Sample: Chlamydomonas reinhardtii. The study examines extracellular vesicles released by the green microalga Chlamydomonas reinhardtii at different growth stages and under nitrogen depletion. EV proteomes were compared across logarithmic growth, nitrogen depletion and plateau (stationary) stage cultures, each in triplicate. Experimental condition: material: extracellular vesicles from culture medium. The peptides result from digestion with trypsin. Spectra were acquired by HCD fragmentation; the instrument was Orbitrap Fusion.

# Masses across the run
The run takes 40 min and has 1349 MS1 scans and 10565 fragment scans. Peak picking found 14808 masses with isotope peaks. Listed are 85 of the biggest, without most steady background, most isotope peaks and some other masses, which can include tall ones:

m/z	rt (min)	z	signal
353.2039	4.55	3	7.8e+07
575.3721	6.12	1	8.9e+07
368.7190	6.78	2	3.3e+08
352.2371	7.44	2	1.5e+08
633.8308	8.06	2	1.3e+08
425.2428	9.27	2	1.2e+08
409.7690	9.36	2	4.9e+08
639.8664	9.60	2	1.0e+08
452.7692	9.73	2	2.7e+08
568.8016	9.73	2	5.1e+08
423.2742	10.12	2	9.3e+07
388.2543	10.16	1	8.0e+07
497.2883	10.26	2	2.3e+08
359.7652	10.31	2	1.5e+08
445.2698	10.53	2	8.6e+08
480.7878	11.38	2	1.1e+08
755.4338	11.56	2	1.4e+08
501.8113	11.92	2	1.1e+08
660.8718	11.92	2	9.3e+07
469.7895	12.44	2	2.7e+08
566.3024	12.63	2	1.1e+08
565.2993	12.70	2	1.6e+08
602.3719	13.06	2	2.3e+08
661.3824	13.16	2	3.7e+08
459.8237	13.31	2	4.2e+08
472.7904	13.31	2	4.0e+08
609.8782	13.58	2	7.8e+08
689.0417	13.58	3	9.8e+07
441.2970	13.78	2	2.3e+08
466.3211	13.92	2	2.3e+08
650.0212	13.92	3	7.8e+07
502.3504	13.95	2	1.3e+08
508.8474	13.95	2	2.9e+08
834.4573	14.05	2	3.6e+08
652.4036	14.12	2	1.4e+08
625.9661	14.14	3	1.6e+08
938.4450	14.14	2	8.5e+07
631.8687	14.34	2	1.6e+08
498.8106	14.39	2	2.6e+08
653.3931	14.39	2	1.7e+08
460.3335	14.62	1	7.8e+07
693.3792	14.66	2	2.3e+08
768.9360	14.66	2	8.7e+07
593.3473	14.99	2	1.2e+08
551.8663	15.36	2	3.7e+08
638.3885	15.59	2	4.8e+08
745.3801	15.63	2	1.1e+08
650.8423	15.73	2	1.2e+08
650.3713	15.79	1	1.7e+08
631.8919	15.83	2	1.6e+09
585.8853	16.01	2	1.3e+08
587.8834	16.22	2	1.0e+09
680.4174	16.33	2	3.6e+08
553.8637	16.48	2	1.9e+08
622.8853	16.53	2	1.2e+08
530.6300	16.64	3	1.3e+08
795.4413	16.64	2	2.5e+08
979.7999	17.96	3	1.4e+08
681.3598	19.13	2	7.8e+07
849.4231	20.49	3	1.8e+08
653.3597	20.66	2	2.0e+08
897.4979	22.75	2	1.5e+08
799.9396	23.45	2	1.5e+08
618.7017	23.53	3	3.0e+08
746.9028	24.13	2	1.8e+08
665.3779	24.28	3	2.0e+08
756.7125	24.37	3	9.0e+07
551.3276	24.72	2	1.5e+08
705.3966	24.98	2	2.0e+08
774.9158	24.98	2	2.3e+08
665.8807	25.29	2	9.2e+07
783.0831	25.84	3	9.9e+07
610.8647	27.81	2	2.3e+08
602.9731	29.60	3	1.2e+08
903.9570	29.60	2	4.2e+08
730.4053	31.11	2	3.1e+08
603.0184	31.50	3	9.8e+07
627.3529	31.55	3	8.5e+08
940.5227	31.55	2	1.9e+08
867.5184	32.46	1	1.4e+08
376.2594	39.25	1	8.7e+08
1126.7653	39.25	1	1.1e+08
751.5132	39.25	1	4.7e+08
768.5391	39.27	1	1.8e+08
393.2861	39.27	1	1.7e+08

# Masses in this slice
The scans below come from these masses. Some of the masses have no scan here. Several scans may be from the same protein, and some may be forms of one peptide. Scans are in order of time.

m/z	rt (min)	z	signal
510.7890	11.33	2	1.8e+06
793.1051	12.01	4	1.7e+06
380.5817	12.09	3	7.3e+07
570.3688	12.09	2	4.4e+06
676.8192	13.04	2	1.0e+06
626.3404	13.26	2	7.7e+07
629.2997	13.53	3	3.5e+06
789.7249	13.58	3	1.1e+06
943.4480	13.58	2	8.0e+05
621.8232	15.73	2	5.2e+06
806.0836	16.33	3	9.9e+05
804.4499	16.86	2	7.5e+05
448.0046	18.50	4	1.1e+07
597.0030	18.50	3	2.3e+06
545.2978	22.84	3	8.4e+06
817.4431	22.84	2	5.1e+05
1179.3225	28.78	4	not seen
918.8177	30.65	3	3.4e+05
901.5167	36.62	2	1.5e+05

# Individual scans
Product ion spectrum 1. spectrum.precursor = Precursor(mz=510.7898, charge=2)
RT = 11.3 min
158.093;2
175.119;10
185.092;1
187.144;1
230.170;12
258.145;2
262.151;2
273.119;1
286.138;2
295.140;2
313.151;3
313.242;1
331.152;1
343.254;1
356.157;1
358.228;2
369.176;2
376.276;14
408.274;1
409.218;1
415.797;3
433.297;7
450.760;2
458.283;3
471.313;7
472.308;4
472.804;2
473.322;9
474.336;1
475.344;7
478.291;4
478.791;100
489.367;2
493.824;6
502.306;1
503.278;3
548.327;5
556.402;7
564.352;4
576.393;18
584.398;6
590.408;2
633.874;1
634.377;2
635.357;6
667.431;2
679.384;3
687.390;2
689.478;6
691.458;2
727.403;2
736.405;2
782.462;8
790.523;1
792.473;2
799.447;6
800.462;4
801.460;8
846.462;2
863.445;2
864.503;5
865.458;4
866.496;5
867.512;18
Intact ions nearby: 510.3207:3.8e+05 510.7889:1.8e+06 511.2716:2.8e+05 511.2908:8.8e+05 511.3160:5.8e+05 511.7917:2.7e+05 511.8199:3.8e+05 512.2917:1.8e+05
Marked peaks:
mz,ion
175.12,y1+
358.23,b2+
471.31,b3+
584.40,b4+
846.46,b6+
158.09,y1-NH3+
273.12,y2-NH3+
667.43,b5-CH4SO+
782.46,b6-CH4SO+
556.40,a4+
478.79,prec-CH4SO++
230.17,whole tag
Possible peptides:
1. (tmt)-GALIM(ox)DR (confidence 0.45)
2. something unlisted (confidence 0.55)
Source protein: BBSome complex member BBS5 PH domain-containing protein (CHLRE_06g267550v5, A8HWI3), if the peptide is right

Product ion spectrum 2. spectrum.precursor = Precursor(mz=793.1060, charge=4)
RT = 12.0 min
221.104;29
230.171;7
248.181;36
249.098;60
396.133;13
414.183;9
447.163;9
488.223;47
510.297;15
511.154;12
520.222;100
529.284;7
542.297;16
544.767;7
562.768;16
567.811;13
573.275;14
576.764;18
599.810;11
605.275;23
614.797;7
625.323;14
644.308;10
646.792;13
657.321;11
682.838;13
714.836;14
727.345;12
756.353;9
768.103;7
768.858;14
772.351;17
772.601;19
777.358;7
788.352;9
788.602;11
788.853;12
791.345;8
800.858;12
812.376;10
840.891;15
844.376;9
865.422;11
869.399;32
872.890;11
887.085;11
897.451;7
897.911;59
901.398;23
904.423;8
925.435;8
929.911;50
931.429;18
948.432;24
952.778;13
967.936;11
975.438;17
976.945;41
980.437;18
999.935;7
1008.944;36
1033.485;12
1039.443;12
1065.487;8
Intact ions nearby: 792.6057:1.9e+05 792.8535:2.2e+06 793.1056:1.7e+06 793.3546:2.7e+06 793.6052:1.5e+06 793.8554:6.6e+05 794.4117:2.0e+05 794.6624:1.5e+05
Marked peaks: -
Possible peptides: none found

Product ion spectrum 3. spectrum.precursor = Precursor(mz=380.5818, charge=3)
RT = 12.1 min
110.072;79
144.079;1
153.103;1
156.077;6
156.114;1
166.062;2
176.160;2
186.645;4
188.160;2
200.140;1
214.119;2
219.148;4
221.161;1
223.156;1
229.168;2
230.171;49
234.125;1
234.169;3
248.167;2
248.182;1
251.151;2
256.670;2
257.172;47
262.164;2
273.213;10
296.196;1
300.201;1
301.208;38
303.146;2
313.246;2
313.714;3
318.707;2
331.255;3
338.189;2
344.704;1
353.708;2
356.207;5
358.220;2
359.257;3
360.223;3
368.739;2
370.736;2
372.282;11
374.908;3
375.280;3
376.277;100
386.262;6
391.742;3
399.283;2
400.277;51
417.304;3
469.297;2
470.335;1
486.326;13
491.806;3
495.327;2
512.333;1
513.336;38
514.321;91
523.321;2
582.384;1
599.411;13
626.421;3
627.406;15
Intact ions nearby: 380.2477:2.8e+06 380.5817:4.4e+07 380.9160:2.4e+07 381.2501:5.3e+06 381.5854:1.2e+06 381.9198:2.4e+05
Marked peaks: -
Possible peptides: unidentified

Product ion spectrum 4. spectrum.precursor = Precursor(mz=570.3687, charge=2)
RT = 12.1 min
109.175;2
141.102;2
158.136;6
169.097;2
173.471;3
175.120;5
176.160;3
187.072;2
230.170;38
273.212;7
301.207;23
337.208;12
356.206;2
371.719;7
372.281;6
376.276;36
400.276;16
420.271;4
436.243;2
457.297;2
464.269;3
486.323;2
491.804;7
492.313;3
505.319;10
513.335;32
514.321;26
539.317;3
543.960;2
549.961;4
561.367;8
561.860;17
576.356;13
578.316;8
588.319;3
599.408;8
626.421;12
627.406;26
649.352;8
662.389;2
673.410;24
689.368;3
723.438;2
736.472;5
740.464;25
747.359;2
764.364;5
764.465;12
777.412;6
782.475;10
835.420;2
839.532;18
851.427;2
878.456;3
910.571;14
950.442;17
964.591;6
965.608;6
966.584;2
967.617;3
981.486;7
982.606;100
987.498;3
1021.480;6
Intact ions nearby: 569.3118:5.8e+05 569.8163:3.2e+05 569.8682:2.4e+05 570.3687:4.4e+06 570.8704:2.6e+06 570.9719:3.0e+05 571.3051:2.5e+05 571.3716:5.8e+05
Marked peaks:
mz,ion
376.28,y1+
513.34,y2+
740.46,y5+
839.53,y6+
420.27,y6++
301.21,b1+
400.28,b2+
457.30,b3+
627.41,b5+
764.47,b6+
723.44,y5-NH3+
273.21,a1+
372.28,a2+
599.41,a5+
736.47,a6+
561.37,prec-H2O++
561.86,prec-NH3++
230.17,whole tag
Possible peptides:
1. (tmt)-AVGVAHK(tmt) (confidence 0.45)
2. something unlisted (confidence 0.55)
Source protein: Sodium/potassium exporting P-type ATPase 1 (CHLRE_09g410050v5, A0A2K3DFK1), if the peptide is right

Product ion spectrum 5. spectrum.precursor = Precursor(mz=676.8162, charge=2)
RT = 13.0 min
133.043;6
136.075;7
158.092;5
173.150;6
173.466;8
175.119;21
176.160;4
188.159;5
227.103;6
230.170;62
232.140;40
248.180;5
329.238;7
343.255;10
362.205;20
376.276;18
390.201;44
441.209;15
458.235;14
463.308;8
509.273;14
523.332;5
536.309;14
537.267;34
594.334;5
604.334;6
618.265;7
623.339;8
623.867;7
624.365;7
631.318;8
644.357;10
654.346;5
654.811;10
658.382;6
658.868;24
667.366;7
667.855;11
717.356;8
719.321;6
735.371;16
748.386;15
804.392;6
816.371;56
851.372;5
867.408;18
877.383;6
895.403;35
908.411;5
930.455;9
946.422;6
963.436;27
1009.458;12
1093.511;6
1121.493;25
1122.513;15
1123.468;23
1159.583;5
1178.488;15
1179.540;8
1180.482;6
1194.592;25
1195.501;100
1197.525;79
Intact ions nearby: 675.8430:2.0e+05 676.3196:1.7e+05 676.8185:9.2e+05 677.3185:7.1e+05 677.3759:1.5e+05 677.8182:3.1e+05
Marked peaks:
mz,ion
175.12,y1+
232.14,y2+
458.24,y4+
618.27,y5+
719.32,y6+
816.37,y7+
963.44,y8+
390.20,b1+
537.27,b2+
735.37,b4+
895.40,b5+
1121.49,b7+
158.09,y1-NH3+
441.21,y4-NH3+
946.42,y8-NH3+
717.36,b4-H2O+
877.38,b5-H2O+
362.21,a1+
509.27,a2+
867.41,a5+
133.04,imm. C(cam)
230.17,whole tag
Possible peptides:
1. (tmt)-C(cam)FPTC(cam)PEGR (confidence 0.99)
Source protein: Kazal-like domain-containing protein (CHLRE_14g632450v5, A0A2K3CYT0)

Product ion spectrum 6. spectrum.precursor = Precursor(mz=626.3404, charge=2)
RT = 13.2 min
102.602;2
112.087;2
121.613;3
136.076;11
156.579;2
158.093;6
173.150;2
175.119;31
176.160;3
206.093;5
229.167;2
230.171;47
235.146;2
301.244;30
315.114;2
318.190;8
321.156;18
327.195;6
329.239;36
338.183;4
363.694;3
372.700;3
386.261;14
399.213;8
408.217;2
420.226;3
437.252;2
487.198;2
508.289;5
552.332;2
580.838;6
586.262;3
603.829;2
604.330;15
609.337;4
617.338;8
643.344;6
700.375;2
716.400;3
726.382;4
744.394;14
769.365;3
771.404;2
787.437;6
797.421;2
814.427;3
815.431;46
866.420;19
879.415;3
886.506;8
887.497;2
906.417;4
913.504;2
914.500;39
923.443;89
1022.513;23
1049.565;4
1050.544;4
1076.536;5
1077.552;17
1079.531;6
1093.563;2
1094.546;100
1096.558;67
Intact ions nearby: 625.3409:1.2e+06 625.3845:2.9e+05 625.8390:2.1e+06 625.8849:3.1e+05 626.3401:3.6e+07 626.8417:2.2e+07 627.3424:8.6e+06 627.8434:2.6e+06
Marked peaks:
mz,ion
175.12,y1+
338.18,y2+
437.25,y3+
508.29,y4+
609.34,y5+
769.37,y6+
866.42,y7+
923.44,y8+
329.24,b1+
386.26,b2+
643.34,b4+
744.39,b5+
815.43,b6+
914.50,b7+
1077.55,b8+
158.09,y1-NH3+
321.16,y2-NH3+
420.23,y3-NH3+
906.42,y8-NH3+
726.38,b5-H2O+
797.42,b6-H2O+
301.24,a1+
716.40,a5+
787.44,a6+
886.51,a7+
1049.57,a8+
617.34,prec-H2O++
315.11,int GPC(cam)
112.09,imm. R-NH3
136.08,imm. Y
230.17,whole tag
Possible peptides:
1. (tmt)-VGPC(cam)TAVYR (confidence 0.99)
Source protein: Kazal-like domain-containing protein (CHLRE_14g632450v5, A0A2K3CYT0)

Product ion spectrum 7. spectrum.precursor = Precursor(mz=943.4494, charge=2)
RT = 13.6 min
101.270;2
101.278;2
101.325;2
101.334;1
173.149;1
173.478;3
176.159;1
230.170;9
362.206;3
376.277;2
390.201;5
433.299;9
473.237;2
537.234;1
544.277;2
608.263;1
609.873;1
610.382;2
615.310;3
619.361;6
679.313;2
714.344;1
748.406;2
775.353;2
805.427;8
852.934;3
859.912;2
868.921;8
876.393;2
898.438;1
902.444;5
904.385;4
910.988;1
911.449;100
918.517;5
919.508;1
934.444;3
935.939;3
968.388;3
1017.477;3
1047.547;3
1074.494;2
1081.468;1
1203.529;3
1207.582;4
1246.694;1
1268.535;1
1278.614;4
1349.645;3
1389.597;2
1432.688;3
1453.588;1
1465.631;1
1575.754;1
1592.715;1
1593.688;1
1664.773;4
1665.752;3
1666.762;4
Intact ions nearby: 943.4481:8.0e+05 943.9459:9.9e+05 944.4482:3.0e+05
Marked peaks:
mz,ion
376.28,y1+
433.30,y2+
619.36,y4+
748.41,y5+
805.43,y6+
918.52,y7+
1047.55,y8+
1207.58,y9+
1278.61,y10+
1349.65,y11+
390.20,b1+
537.23,b2+
608.26,b3+
679.31,b4+
968.39,b6+
1081.47,b7+
1453.59,b11+
1432.69,y12-CH4SO+
473.24,b2-CH4SO+
544.28,b3-CH4SO+
615.31,b4-CH4SO+
904.39,b6-CH4SO+
1074.49,b8-CH4SO+
1203.53,b9-CH4SO+
1389.60,b11-CH4SO+
362.21,a1+
911.45,prec-CH4SO++
934.44,prec-H2O++
230.17,whole tag
Possible peptides:
1. (tmt)-C(cam)M(ox)AAC(cam)ELGEGEGK(tmt) (confidence 0.99)
Source protein: Kazal-like domain-containing protein (CHLRE_14g632450v5, A0A2K3CYT0)

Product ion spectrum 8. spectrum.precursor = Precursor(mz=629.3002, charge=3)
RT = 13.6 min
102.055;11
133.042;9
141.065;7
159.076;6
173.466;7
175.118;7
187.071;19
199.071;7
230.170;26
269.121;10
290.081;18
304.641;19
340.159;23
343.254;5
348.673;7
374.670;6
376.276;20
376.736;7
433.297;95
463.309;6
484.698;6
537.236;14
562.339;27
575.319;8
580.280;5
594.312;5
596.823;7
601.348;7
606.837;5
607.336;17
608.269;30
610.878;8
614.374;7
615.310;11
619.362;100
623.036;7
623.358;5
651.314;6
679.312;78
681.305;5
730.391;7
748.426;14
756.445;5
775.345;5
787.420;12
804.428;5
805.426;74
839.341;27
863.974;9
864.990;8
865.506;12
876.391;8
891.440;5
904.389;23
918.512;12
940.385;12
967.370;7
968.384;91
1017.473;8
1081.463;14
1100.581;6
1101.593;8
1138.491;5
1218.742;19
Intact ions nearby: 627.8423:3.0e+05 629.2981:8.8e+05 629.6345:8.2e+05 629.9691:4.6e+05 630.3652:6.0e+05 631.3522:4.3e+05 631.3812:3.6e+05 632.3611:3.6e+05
The same neutral mass as scan 7, at another charge and at about the same time. The peaks in common include scan 7's b4+, b6+, b7+, y1+, y2+, y4+, y6+ and y7+.
Marked peaks:
mz,ion
376.28,y1+
433.30,y2+
562.34,y3+
619.36,y4+
805.43,y6+
918.51,y7+
537.24,b2+
608.27,b3+
679.31,b4+
839.34,b5+
968.38,b6+
1081.46,b7+
1138.49,b8+
601.35,y4-H2O+
730.39,y5-H2O+
787.42,y6-H2O+
615.31,b4-CH4SO+
775.35,b5-CH4SO+
904.39,b6-CH4SO+
1017.47,b7-CH4SO+
580.28,a3+
651.31,a4+
940.39,a6+
159.08,int GE-CO
187.07,int GE
290.08,int C(cam)E
102.06,imm. E
133.04,imm. C(cam)
230.17,whole tag
Possible peptides:
1. (tmt)-C(cam)M(ox)AAC(cam)ELGEGEGK(tmt) (confidence 0.99)
Source protein: Kazal-like domain-containing protein (CHLRE_14g632450v5, A0A2K3CYT0)

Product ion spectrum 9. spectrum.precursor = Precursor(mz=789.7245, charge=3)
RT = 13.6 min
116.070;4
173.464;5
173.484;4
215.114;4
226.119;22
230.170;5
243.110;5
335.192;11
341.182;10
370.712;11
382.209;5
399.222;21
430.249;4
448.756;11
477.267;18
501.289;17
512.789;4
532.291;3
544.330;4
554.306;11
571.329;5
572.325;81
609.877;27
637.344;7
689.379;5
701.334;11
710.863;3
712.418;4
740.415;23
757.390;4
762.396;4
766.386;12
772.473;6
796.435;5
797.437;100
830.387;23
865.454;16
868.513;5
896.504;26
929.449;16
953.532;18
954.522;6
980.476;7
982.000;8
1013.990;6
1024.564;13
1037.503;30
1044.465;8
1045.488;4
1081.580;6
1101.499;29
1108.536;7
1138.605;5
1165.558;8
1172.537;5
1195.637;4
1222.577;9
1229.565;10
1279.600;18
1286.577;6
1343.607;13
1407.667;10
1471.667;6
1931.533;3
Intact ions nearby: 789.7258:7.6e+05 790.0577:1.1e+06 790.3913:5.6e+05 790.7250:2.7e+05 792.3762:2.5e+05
Marked peaks:
mz,ion
116.07,y1+
341.18,y3+
554.31,y5+
701.33,y6+
830.39,y7+
929.45,y8+
1044.47,y9+
1101.50,y10+
1172.54,y11+
1229.57,y12+
1286.58,y13+
1343.61,y14+
1471.67,y16+
430.25,b2+
501.29,b3+
572.33,b4+
740.42,b6+
797.44,b7+
896.50,b8+
953.53,b9+
1024.56,b10+
1081.58,b11+
1138.61,b12+
1195.64,b13+
1013.99,b21++
226.12,y2-H2O+
637.34,y6-CH4SO+
766.39,y7-CH4SO+
865.45,y8-CH4SO+
980.48,y9-CH4SO+
1037.50,y10-CH4SO+
1108.54,y11-CH4SO+
1165.56,y12-CH4SO+
1222.58,y13-CH4SO+
1279.60,y14-CH4SO+
1407.67,y16-CH4SO+
544.33,a4+
712.42,a6+
868.51,a8+
243.11,int GAGG
382.21,int PAGVG
230.17,whole tag
Possible peptides:
1. (tmt)-EAAAPAGVGAGGGAGDVEM(ox)GRPQP (confidence 0.99)
Source protein: Sodium/potassium exporting P-type ATPase 1 (CHLRE_09g410050v5, A0A2K3DFK1)

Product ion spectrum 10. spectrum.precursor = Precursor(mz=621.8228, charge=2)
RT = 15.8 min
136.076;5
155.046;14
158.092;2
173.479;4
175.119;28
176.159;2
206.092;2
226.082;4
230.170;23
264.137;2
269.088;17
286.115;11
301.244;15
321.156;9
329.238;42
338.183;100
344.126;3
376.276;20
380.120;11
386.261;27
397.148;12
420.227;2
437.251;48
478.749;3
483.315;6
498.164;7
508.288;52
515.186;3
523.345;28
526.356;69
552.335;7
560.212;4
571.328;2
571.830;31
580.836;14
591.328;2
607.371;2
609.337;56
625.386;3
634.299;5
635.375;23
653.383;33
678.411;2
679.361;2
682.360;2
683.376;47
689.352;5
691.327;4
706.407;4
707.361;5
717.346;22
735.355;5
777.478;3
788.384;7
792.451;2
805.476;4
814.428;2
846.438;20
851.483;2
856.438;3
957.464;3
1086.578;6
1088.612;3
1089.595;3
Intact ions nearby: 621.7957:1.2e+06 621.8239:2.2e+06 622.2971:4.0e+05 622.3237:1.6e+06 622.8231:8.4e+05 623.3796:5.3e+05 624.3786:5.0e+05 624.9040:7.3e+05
Against scan 6, this peptide measures about 9.04 Da lighter. Recurring here: scan 6's b1+, b2+, y1+, y2+, y3+, y4+ and y5+. Moved by the same mass: scan 6's b5+ to 735.36.
Marked peaks:
mz,ion
175.12,y1+
338.18,y2+
437.25,y3+
508.29,y4+
609.34,y5+
329.24,b1+
386.26,b2+
483.32,b3+
735.36,b5+
158.09,y1-NH3+
321.16,y2-NH3+
420.23,y3-NH3+
591.33,y5-H2O+
717.35,b5-H2O+
788.38,b6-H2O+
301.24,a1+
707.36,a5+
136.08,imm. Y
230.17,whole tag
Possible peptides:
1. (tmt)-VGPC(triox)TAVYR (confidence 0.90)
Source protein: Kazal-like domain-containing protein (CHLRE_14g632450v5, A0A2K3CYT0)

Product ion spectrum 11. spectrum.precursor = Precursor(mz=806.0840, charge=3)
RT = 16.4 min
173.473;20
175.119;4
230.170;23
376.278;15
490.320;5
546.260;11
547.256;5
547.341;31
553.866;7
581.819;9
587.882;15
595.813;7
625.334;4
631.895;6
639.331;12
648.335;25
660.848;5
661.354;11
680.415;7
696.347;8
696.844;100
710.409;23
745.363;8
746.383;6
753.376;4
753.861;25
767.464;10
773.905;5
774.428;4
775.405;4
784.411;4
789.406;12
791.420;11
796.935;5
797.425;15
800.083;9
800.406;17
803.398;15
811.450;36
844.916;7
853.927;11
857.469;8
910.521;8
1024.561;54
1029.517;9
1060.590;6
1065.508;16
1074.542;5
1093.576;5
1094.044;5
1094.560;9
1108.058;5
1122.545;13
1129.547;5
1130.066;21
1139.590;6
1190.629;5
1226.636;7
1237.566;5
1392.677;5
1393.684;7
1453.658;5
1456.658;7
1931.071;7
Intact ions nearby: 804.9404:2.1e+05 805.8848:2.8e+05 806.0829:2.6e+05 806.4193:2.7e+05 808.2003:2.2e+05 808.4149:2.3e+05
Marked peaks:
mz,ion
376.28,y1+
490.32,y2+
547.34,y3+
710.41,y4+
811.45,y5+
910.52,y6+
1024.56,y7+
1139.59,y8+
1226.64,y9+
1029.52,y16++
1190.63,b8+
595.81,b8++
639.33,b9++
1392.68,b10+
696.84,b10++
753.86,b11++
803.40,b12++
853.93,b13++
661.35,b3-NH3+
857.47,b5-NH3+
745.36,b11-NH3++
844.92,b13-H2O++
800.08,prec-H2O+++
800.41,prec-NH3+++
230.17,whole tag
1393.68,b10+ 13C
Possible peptides:
1. (tmt)-EYRPVC(cam)GVSN(deam)NVTYGNK(tmt) (confidence 0.98)
Source protein: Kazal-like domain-containing protein (CHLRE_14g632450v5, A0A2K3CYT0)

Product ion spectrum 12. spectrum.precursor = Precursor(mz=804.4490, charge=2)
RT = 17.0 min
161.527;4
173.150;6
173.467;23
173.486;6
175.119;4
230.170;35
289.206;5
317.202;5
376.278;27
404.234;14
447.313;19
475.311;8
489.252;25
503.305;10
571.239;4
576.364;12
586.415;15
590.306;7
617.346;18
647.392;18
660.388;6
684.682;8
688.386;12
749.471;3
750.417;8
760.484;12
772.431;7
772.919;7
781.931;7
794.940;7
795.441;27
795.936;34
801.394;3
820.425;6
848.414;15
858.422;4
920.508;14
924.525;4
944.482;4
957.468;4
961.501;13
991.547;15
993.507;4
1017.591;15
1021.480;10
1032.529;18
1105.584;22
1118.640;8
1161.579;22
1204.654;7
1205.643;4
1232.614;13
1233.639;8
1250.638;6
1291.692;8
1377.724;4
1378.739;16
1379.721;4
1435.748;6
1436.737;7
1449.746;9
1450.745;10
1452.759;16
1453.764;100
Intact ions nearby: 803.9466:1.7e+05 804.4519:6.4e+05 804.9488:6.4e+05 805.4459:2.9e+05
Marked peaks:
mz,ion
376.28,y1+
586.42,y3+
749.47,y4+
1017.59,y8+
1118.64,y9+
617.35,y10++
489.25,b3+
590.31,b4+
801.39,b7+
858.42,b8+
1021.48,b9+
794.94,prec-H2O++
795.44,prec-NH3++
230.17,whole tag
795.94,prec-NH3++ 13C
Possible peptides:
1. (tmt)-GSDTPGGGYPLK(tmt) at M+1 (confidence 0.98)
Source protein: Sodium/potassium exporting P-type ATPase 1 (CHLRE_09g410050v5, A0A2K3DFK1)

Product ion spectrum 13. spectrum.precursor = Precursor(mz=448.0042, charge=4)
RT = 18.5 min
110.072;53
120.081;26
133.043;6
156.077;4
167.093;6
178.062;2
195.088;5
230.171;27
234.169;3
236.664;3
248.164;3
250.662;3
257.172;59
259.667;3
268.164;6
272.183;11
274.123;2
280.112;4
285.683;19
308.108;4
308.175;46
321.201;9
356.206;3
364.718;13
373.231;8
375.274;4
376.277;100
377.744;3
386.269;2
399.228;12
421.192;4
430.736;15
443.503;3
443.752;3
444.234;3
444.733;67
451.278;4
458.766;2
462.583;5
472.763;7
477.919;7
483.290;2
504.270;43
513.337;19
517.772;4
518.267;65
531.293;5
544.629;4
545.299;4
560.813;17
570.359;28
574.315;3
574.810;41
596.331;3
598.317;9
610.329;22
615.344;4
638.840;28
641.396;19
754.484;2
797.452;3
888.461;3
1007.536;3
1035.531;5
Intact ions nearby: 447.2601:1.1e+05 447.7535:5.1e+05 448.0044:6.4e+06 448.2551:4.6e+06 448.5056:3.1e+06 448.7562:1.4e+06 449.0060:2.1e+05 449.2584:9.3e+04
Marked peaks:
mz,ion
376.28,y1+
513.34,y2+
257.17,y2++
570.36,y3+
285.68,y3++
641.40,y4+
321.20,y4++
754.48,y5+
377.74,y5++
451.28,y6++
531.29,y7++
386.27,b1+
250.66,b2++
615.34,b3+
308.18,b3++
364.72,b4++
888.46,b5+
444.73,b5++
1035.53,b6+
518.27,b6++
574.81,b7++
610.33,b8++
638.84,b9++
483.29,b2-NH3+
598.32,b3-NH3+
356.21,b4-NH3++
1007.54,a6+
443.50,prec-H2O++++
443.75,prec-NH3++++
167.09,int GH-CO
195.09,int GH
274.12,int IC(cam)
280.11,int C(cam)F-CO
308.11,int C(cam)F
421.19,int IC(cam)F
110.07,imm. H
120.08,imm. F
133.04,imm. C(cam)
230.17,whole tag
Possible peptides:
1. (tmt)-RNDIC(cam)FLAGHK(tmt) (confidence 0.99)
Source protein: Kazal-like domain-containing protein (CHLRE_14g632450v5, A0A2K3CYT0)

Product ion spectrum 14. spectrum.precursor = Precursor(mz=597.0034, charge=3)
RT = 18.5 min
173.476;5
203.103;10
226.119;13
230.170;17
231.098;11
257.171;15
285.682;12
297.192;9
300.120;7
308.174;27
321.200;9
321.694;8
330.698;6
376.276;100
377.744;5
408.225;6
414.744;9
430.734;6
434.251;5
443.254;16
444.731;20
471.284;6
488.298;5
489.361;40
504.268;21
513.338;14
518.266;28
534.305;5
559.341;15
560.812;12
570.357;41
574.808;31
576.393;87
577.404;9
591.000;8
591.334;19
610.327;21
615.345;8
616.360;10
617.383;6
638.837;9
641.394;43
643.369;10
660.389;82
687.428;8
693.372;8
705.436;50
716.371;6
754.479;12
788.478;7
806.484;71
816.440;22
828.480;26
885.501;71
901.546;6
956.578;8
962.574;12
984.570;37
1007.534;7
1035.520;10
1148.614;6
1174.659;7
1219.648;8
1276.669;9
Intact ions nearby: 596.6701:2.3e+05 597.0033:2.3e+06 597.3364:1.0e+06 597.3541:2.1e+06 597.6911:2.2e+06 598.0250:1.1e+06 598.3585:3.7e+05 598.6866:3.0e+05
The same neutral mass as scan 13, at another charge and at about the same time. Shared peaks include that scan's y2+, y2++, y3+, y3++, y4+, y4++, y5+ and y5++.
Marked peaks:
mz,ion
376.28,y1+
513.34,y2+
257.17,y2++
570.36,y3+
285.68,y3++
641.39,y4+
321.20,y4++
754.48,y5+
377.74,y5++
901.55,y6+
1174.66,y8+
615.35,b3+
308.17,b3++
444.73,b5++
1035.52,b6+
518.27,b6++
1148.61,b7+
574.81,b7++
1219.65,b8+
610.33,b8++
1276.67,b9+
638.84,b9++
1007.53,a6+
591.00,prec-H2O+++
591.33,prec-NH3+++
230.17,whole tag
Possible peptides:
1. (tmt)-RNDIC(cam)FLAGHK(tmt) (confidence 0.99)
Source protein: Kazal-like domain-containing protein (CHLRE_14g632450v5, A0A2K3CYT0)

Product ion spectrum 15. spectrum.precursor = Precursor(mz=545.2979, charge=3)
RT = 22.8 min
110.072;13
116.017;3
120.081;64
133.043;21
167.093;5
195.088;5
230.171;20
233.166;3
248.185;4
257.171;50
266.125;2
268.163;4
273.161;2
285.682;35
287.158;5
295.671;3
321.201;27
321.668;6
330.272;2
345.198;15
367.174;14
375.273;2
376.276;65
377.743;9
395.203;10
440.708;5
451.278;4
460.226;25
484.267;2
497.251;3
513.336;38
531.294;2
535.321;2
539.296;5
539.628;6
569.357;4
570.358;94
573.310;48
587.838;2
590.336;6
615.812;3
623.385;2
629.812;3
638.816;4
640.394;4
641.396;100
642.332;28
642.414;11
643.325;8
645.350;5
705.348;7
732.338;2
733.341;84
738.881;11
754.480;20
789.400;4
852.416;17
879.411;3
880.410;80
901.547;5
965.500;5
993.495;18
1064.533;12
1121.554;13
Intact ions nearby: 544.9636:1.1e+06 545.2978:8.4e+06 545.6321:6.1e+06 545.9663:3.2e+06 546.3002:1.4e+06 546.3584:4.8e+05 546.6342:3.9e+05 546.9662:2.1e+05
Relative to scan 13, the neutral mass is about 155.12 Da lighter. Recurring here: scan 13's y3+, y3++, y4+, y4++, y5+, y5++, y6++ and y7++. Moved by the same mass: scan 13's b3+ to 460.23 (b2+ here), b5+ to 733.34 (b4+ here), b6+ to 880.41 (b5+ here).
Marked peaks:
mz,ion
376.28,y1+
513.34,y2+
257.17,y2++
570.36,y3+
285.68,y3++
641.40,y4+
321.20,y4++
754.48,y5+
377.74,y5++
901.55,y6+
451.28,y6++
531.29,y7++
587.84,y8++
645.35,y9++
345.20,b1+
460.23,b2+
573.31,b3+
733.34,b4+
880.41,b5+
993.50,b6+
1064.53,b7+
1121.55,b8+
629.81,b9++
623.39,y4-H2O+
705.35,a4+
852.42,a5+
965.50,a6+
539.30,prec-H2O+++
539.63,prec-NH3+++
167.09,int GH-CO
195.09,int GH
266.13,int AGH
110.07,imm. H
120.08,imm. F
133.04,imm. C(cam)
230.17,whole tag
Possible peptides:
1. (tmt)-N(deam)DIC(cam)FLAGHK(tmt) (confidence 0.99)
Source protein: Kazal-like domain-containing protein (CHLRE_14g632450v5, A0A2K3CYT0)

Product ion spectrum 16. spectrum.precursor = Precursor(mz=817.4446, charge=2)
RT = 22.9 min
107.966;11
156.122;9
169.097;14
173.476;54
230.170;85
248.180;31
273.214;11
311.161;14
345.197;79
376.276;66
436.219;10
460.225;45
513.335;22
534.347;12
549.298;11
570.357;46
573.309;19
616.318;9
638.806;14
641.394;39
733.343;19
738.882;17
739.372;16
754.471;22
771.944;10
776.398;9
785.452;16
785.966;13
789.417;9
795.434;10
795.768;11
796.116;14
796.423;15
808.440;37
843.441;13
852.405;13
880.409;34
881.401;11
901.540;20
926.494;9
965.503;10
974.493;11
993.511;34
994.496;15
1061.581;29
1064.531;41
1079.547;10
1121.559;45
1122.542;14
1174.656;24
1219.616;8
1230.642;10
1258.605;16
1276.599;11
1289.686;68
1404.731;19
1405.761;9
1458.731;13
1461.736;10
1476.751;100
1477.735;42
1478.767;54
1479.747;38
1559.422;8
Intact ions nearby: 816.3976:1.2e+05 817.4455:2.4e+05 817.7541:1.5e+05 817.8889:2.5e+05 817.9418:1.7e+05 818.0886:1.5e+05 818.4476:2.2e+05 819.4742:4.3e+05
The same neutral mass as scan 15, in a different charge state and at about the same time. The peaks in common include scan 15's b7+, b8+, y1+, y2+, y3+, y4+, y5+ and y6+.
Marked peaks:
mz,ion
376.28,y1+
513.34,y2+
570.36,y3+
641.39,y4+
754.47,y5+
901.54,y6+
1061.58,y7+
1174.66,y8+
1289.69,y9+
345.20,b1+
460.23,b2+
573.31,b3+
733.34,b4+
880.41,b5+
1064.53,b7+
1121.56,b8+
1258.61,b9+
808.44,prec-H2O++
230.17,whole tag
Possible peptides:
1. (tmt)-N(deam)DIC(cam)FLAGHK(tmt) (confidence 0.99)
Source protein: Kazal-like domain-containing protein (CHLRE_14g632450v5, A0A2K3CYT0)

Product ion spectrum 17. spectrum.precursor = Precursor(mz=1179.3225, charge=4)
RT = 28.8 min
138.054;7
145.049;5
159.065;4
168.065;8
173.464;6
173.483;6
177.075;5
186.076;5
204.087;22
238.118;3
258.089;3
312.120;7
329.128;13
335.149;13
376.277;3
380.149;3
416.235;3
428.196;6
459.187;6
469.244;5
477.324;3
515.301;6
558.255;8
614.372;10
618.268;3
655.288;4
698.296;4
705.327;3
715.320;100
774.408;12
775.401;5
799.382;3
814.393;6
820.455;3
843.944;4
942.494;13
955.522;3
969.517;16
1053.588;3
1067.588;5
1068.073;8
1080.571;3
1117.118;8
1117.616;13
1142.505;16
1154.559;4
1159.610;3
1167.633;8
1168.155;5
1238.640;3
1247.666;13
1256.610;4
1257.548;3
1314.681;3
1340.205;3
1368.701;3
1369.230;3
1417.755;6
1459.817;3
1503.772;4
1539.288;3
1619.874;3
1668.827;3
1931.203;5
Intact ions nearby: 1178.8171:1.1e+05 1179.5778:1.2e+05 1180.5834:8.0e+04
Marked peaks:
mz,ion
335.15,y2+
618.27,y5+
715.32,y6+
814.39,y7+
1142.51,y10+
1257.55,y11+
416.24,b2+
515.30,b3+
614.37,b4+
774.41,b5+
942.49,b7+
1154.56,b9+
969.52,b14++
1067.59,b16++
1117.12,b17++
1167.63,b18++
1247.67,b19++
1417.76,b23++
1503.77,b25++
1539.29,b26++
698.30,y6-NH3+
1238.64,b19-H2O++
258.09,int C(cam)P
329.13,int C(cam)PA
428.20,int VC(cam)PA
1117.62,b17++ 13C
Possible peptides:
1. (tmt)-DAVVC(cam)PAPDTPVEK(tmt)PVVTC(cam)PSGVTAAC(cam)FADPC(cam)AVPPADC(cam)R at M+2 (confidence 0.99)
Source protein: Kazal-like domain-containing protein (CHLRE_14g632450v5, A0A2K3CYT0)

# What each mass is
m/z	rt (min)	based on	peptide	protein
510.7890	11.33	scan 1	(tmt)-GALIM(ox)DR (only a guess)	BBSome complex member BBS5 PH domain-containing protein (A8HWI3), if the peptide is right
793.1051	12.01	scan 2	unknown	-
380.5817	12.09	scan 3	unknown	-
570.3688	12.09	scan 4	(tmt)-AVGVAHK(tmt) (only a guess)	Sodium/potassium exporting P-type ATPase 1 (A0A2K3DFK1), if the peptide is right
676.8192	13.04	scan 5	(tmt)-C(cam)FPTC(cam)PEGR	Kazal-like domain-containing protein (A0A2K3CYT0)
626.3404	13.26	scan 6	(tmt)-VGPC(cam)TAVYR	Kazal-like domain-containing protein (A0A2K3CYT0)
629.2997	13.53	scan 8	(tmt)-C(cam)M(ox)AAC(cam)ELGEGEGK(tmt)	Kazal-like domain-containing protein (A0A2K3CYT0)
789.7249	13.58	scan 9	(tmt)-EAAAPAGVGAGGGAGDVEM(ox)GRPQP	Sodium/potassium exporting P-type ATPase 1 (A0A2K3DFK1)
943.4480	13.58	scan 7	(tmt)-C(cam)M(ox)AAC(cam)ELGEGEGK(tmt)	Kazal-like domain-containing protein (A0A2K3CYT0)
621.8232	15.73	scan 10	(tmt)-VGPC(triox)TAVYR	Kazal-like domain-containing protein (A0A2K3CYT0)
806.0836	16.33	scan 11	(tmt)-EYRPVC(cam)GVSN(deam)NVTYGNK(tmt)	Kazal-like domain-containing protein (A0A2K3CYT0)
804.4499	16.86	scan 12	(tmt)-GSDTPGGGYPLK(tmt) at M+1	Sodium/potassium exporting P-type ATPase 1 (A0A2K3DFK1)
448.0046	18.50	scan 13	(tmt)-RNDIC(cam)FLAGHK(tmt)	Kazal-like domain-containing protein (A0A2K3CYT0)
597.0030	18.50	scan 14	(tmt)-RNDIC(cam)FLAGHK(tmt)	Kazal-like domain-containing protein (A0A2K3CYT0)
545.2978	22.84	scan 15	(tmt)-N(deam)DIC(cam)FLAGHK(tmt)	Kazal-like domain-containing protein (A0A2K3CYT0)
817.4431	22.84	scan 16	(tmt)-N(deam)DIC(cam)FLAGHK(tmt)	Kazal-like domain-containing protein (A0A2K3CYT0)
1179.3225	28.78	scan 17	(tmt)-DAVVC(cam)PAPDTPVEK(tmt)PVVTC(cam)PSGVTAAC(cam)FADPC(cam)AVPPADC(cam)R at M+2	Kazal-like domain-containing protein (A0A2K3CYT0)
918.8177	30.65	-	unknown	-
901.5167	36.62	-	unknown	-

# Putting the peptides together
- Scans 5, 6, 7, 8, 10, 11, 13, 14, 15, 16 and 17: 7 peptides of Kazal-like domain-containing protein (CHLRE_14g632450v5, A0A2K3CYT0). These scans cover residues 207-215, 543-582, 738-746, 767-796 and 984-994 of its 1054 residues.
- Scans 9 and 12: 2 peptides of Sodium/potassium exporting P-type ATPase 1 (CHLRE_09g410050v5, A0A2K3DFK1). These scans cover residues 963-974 and 1182-1205 of its 1205 residues. Scan 4 may belong here too.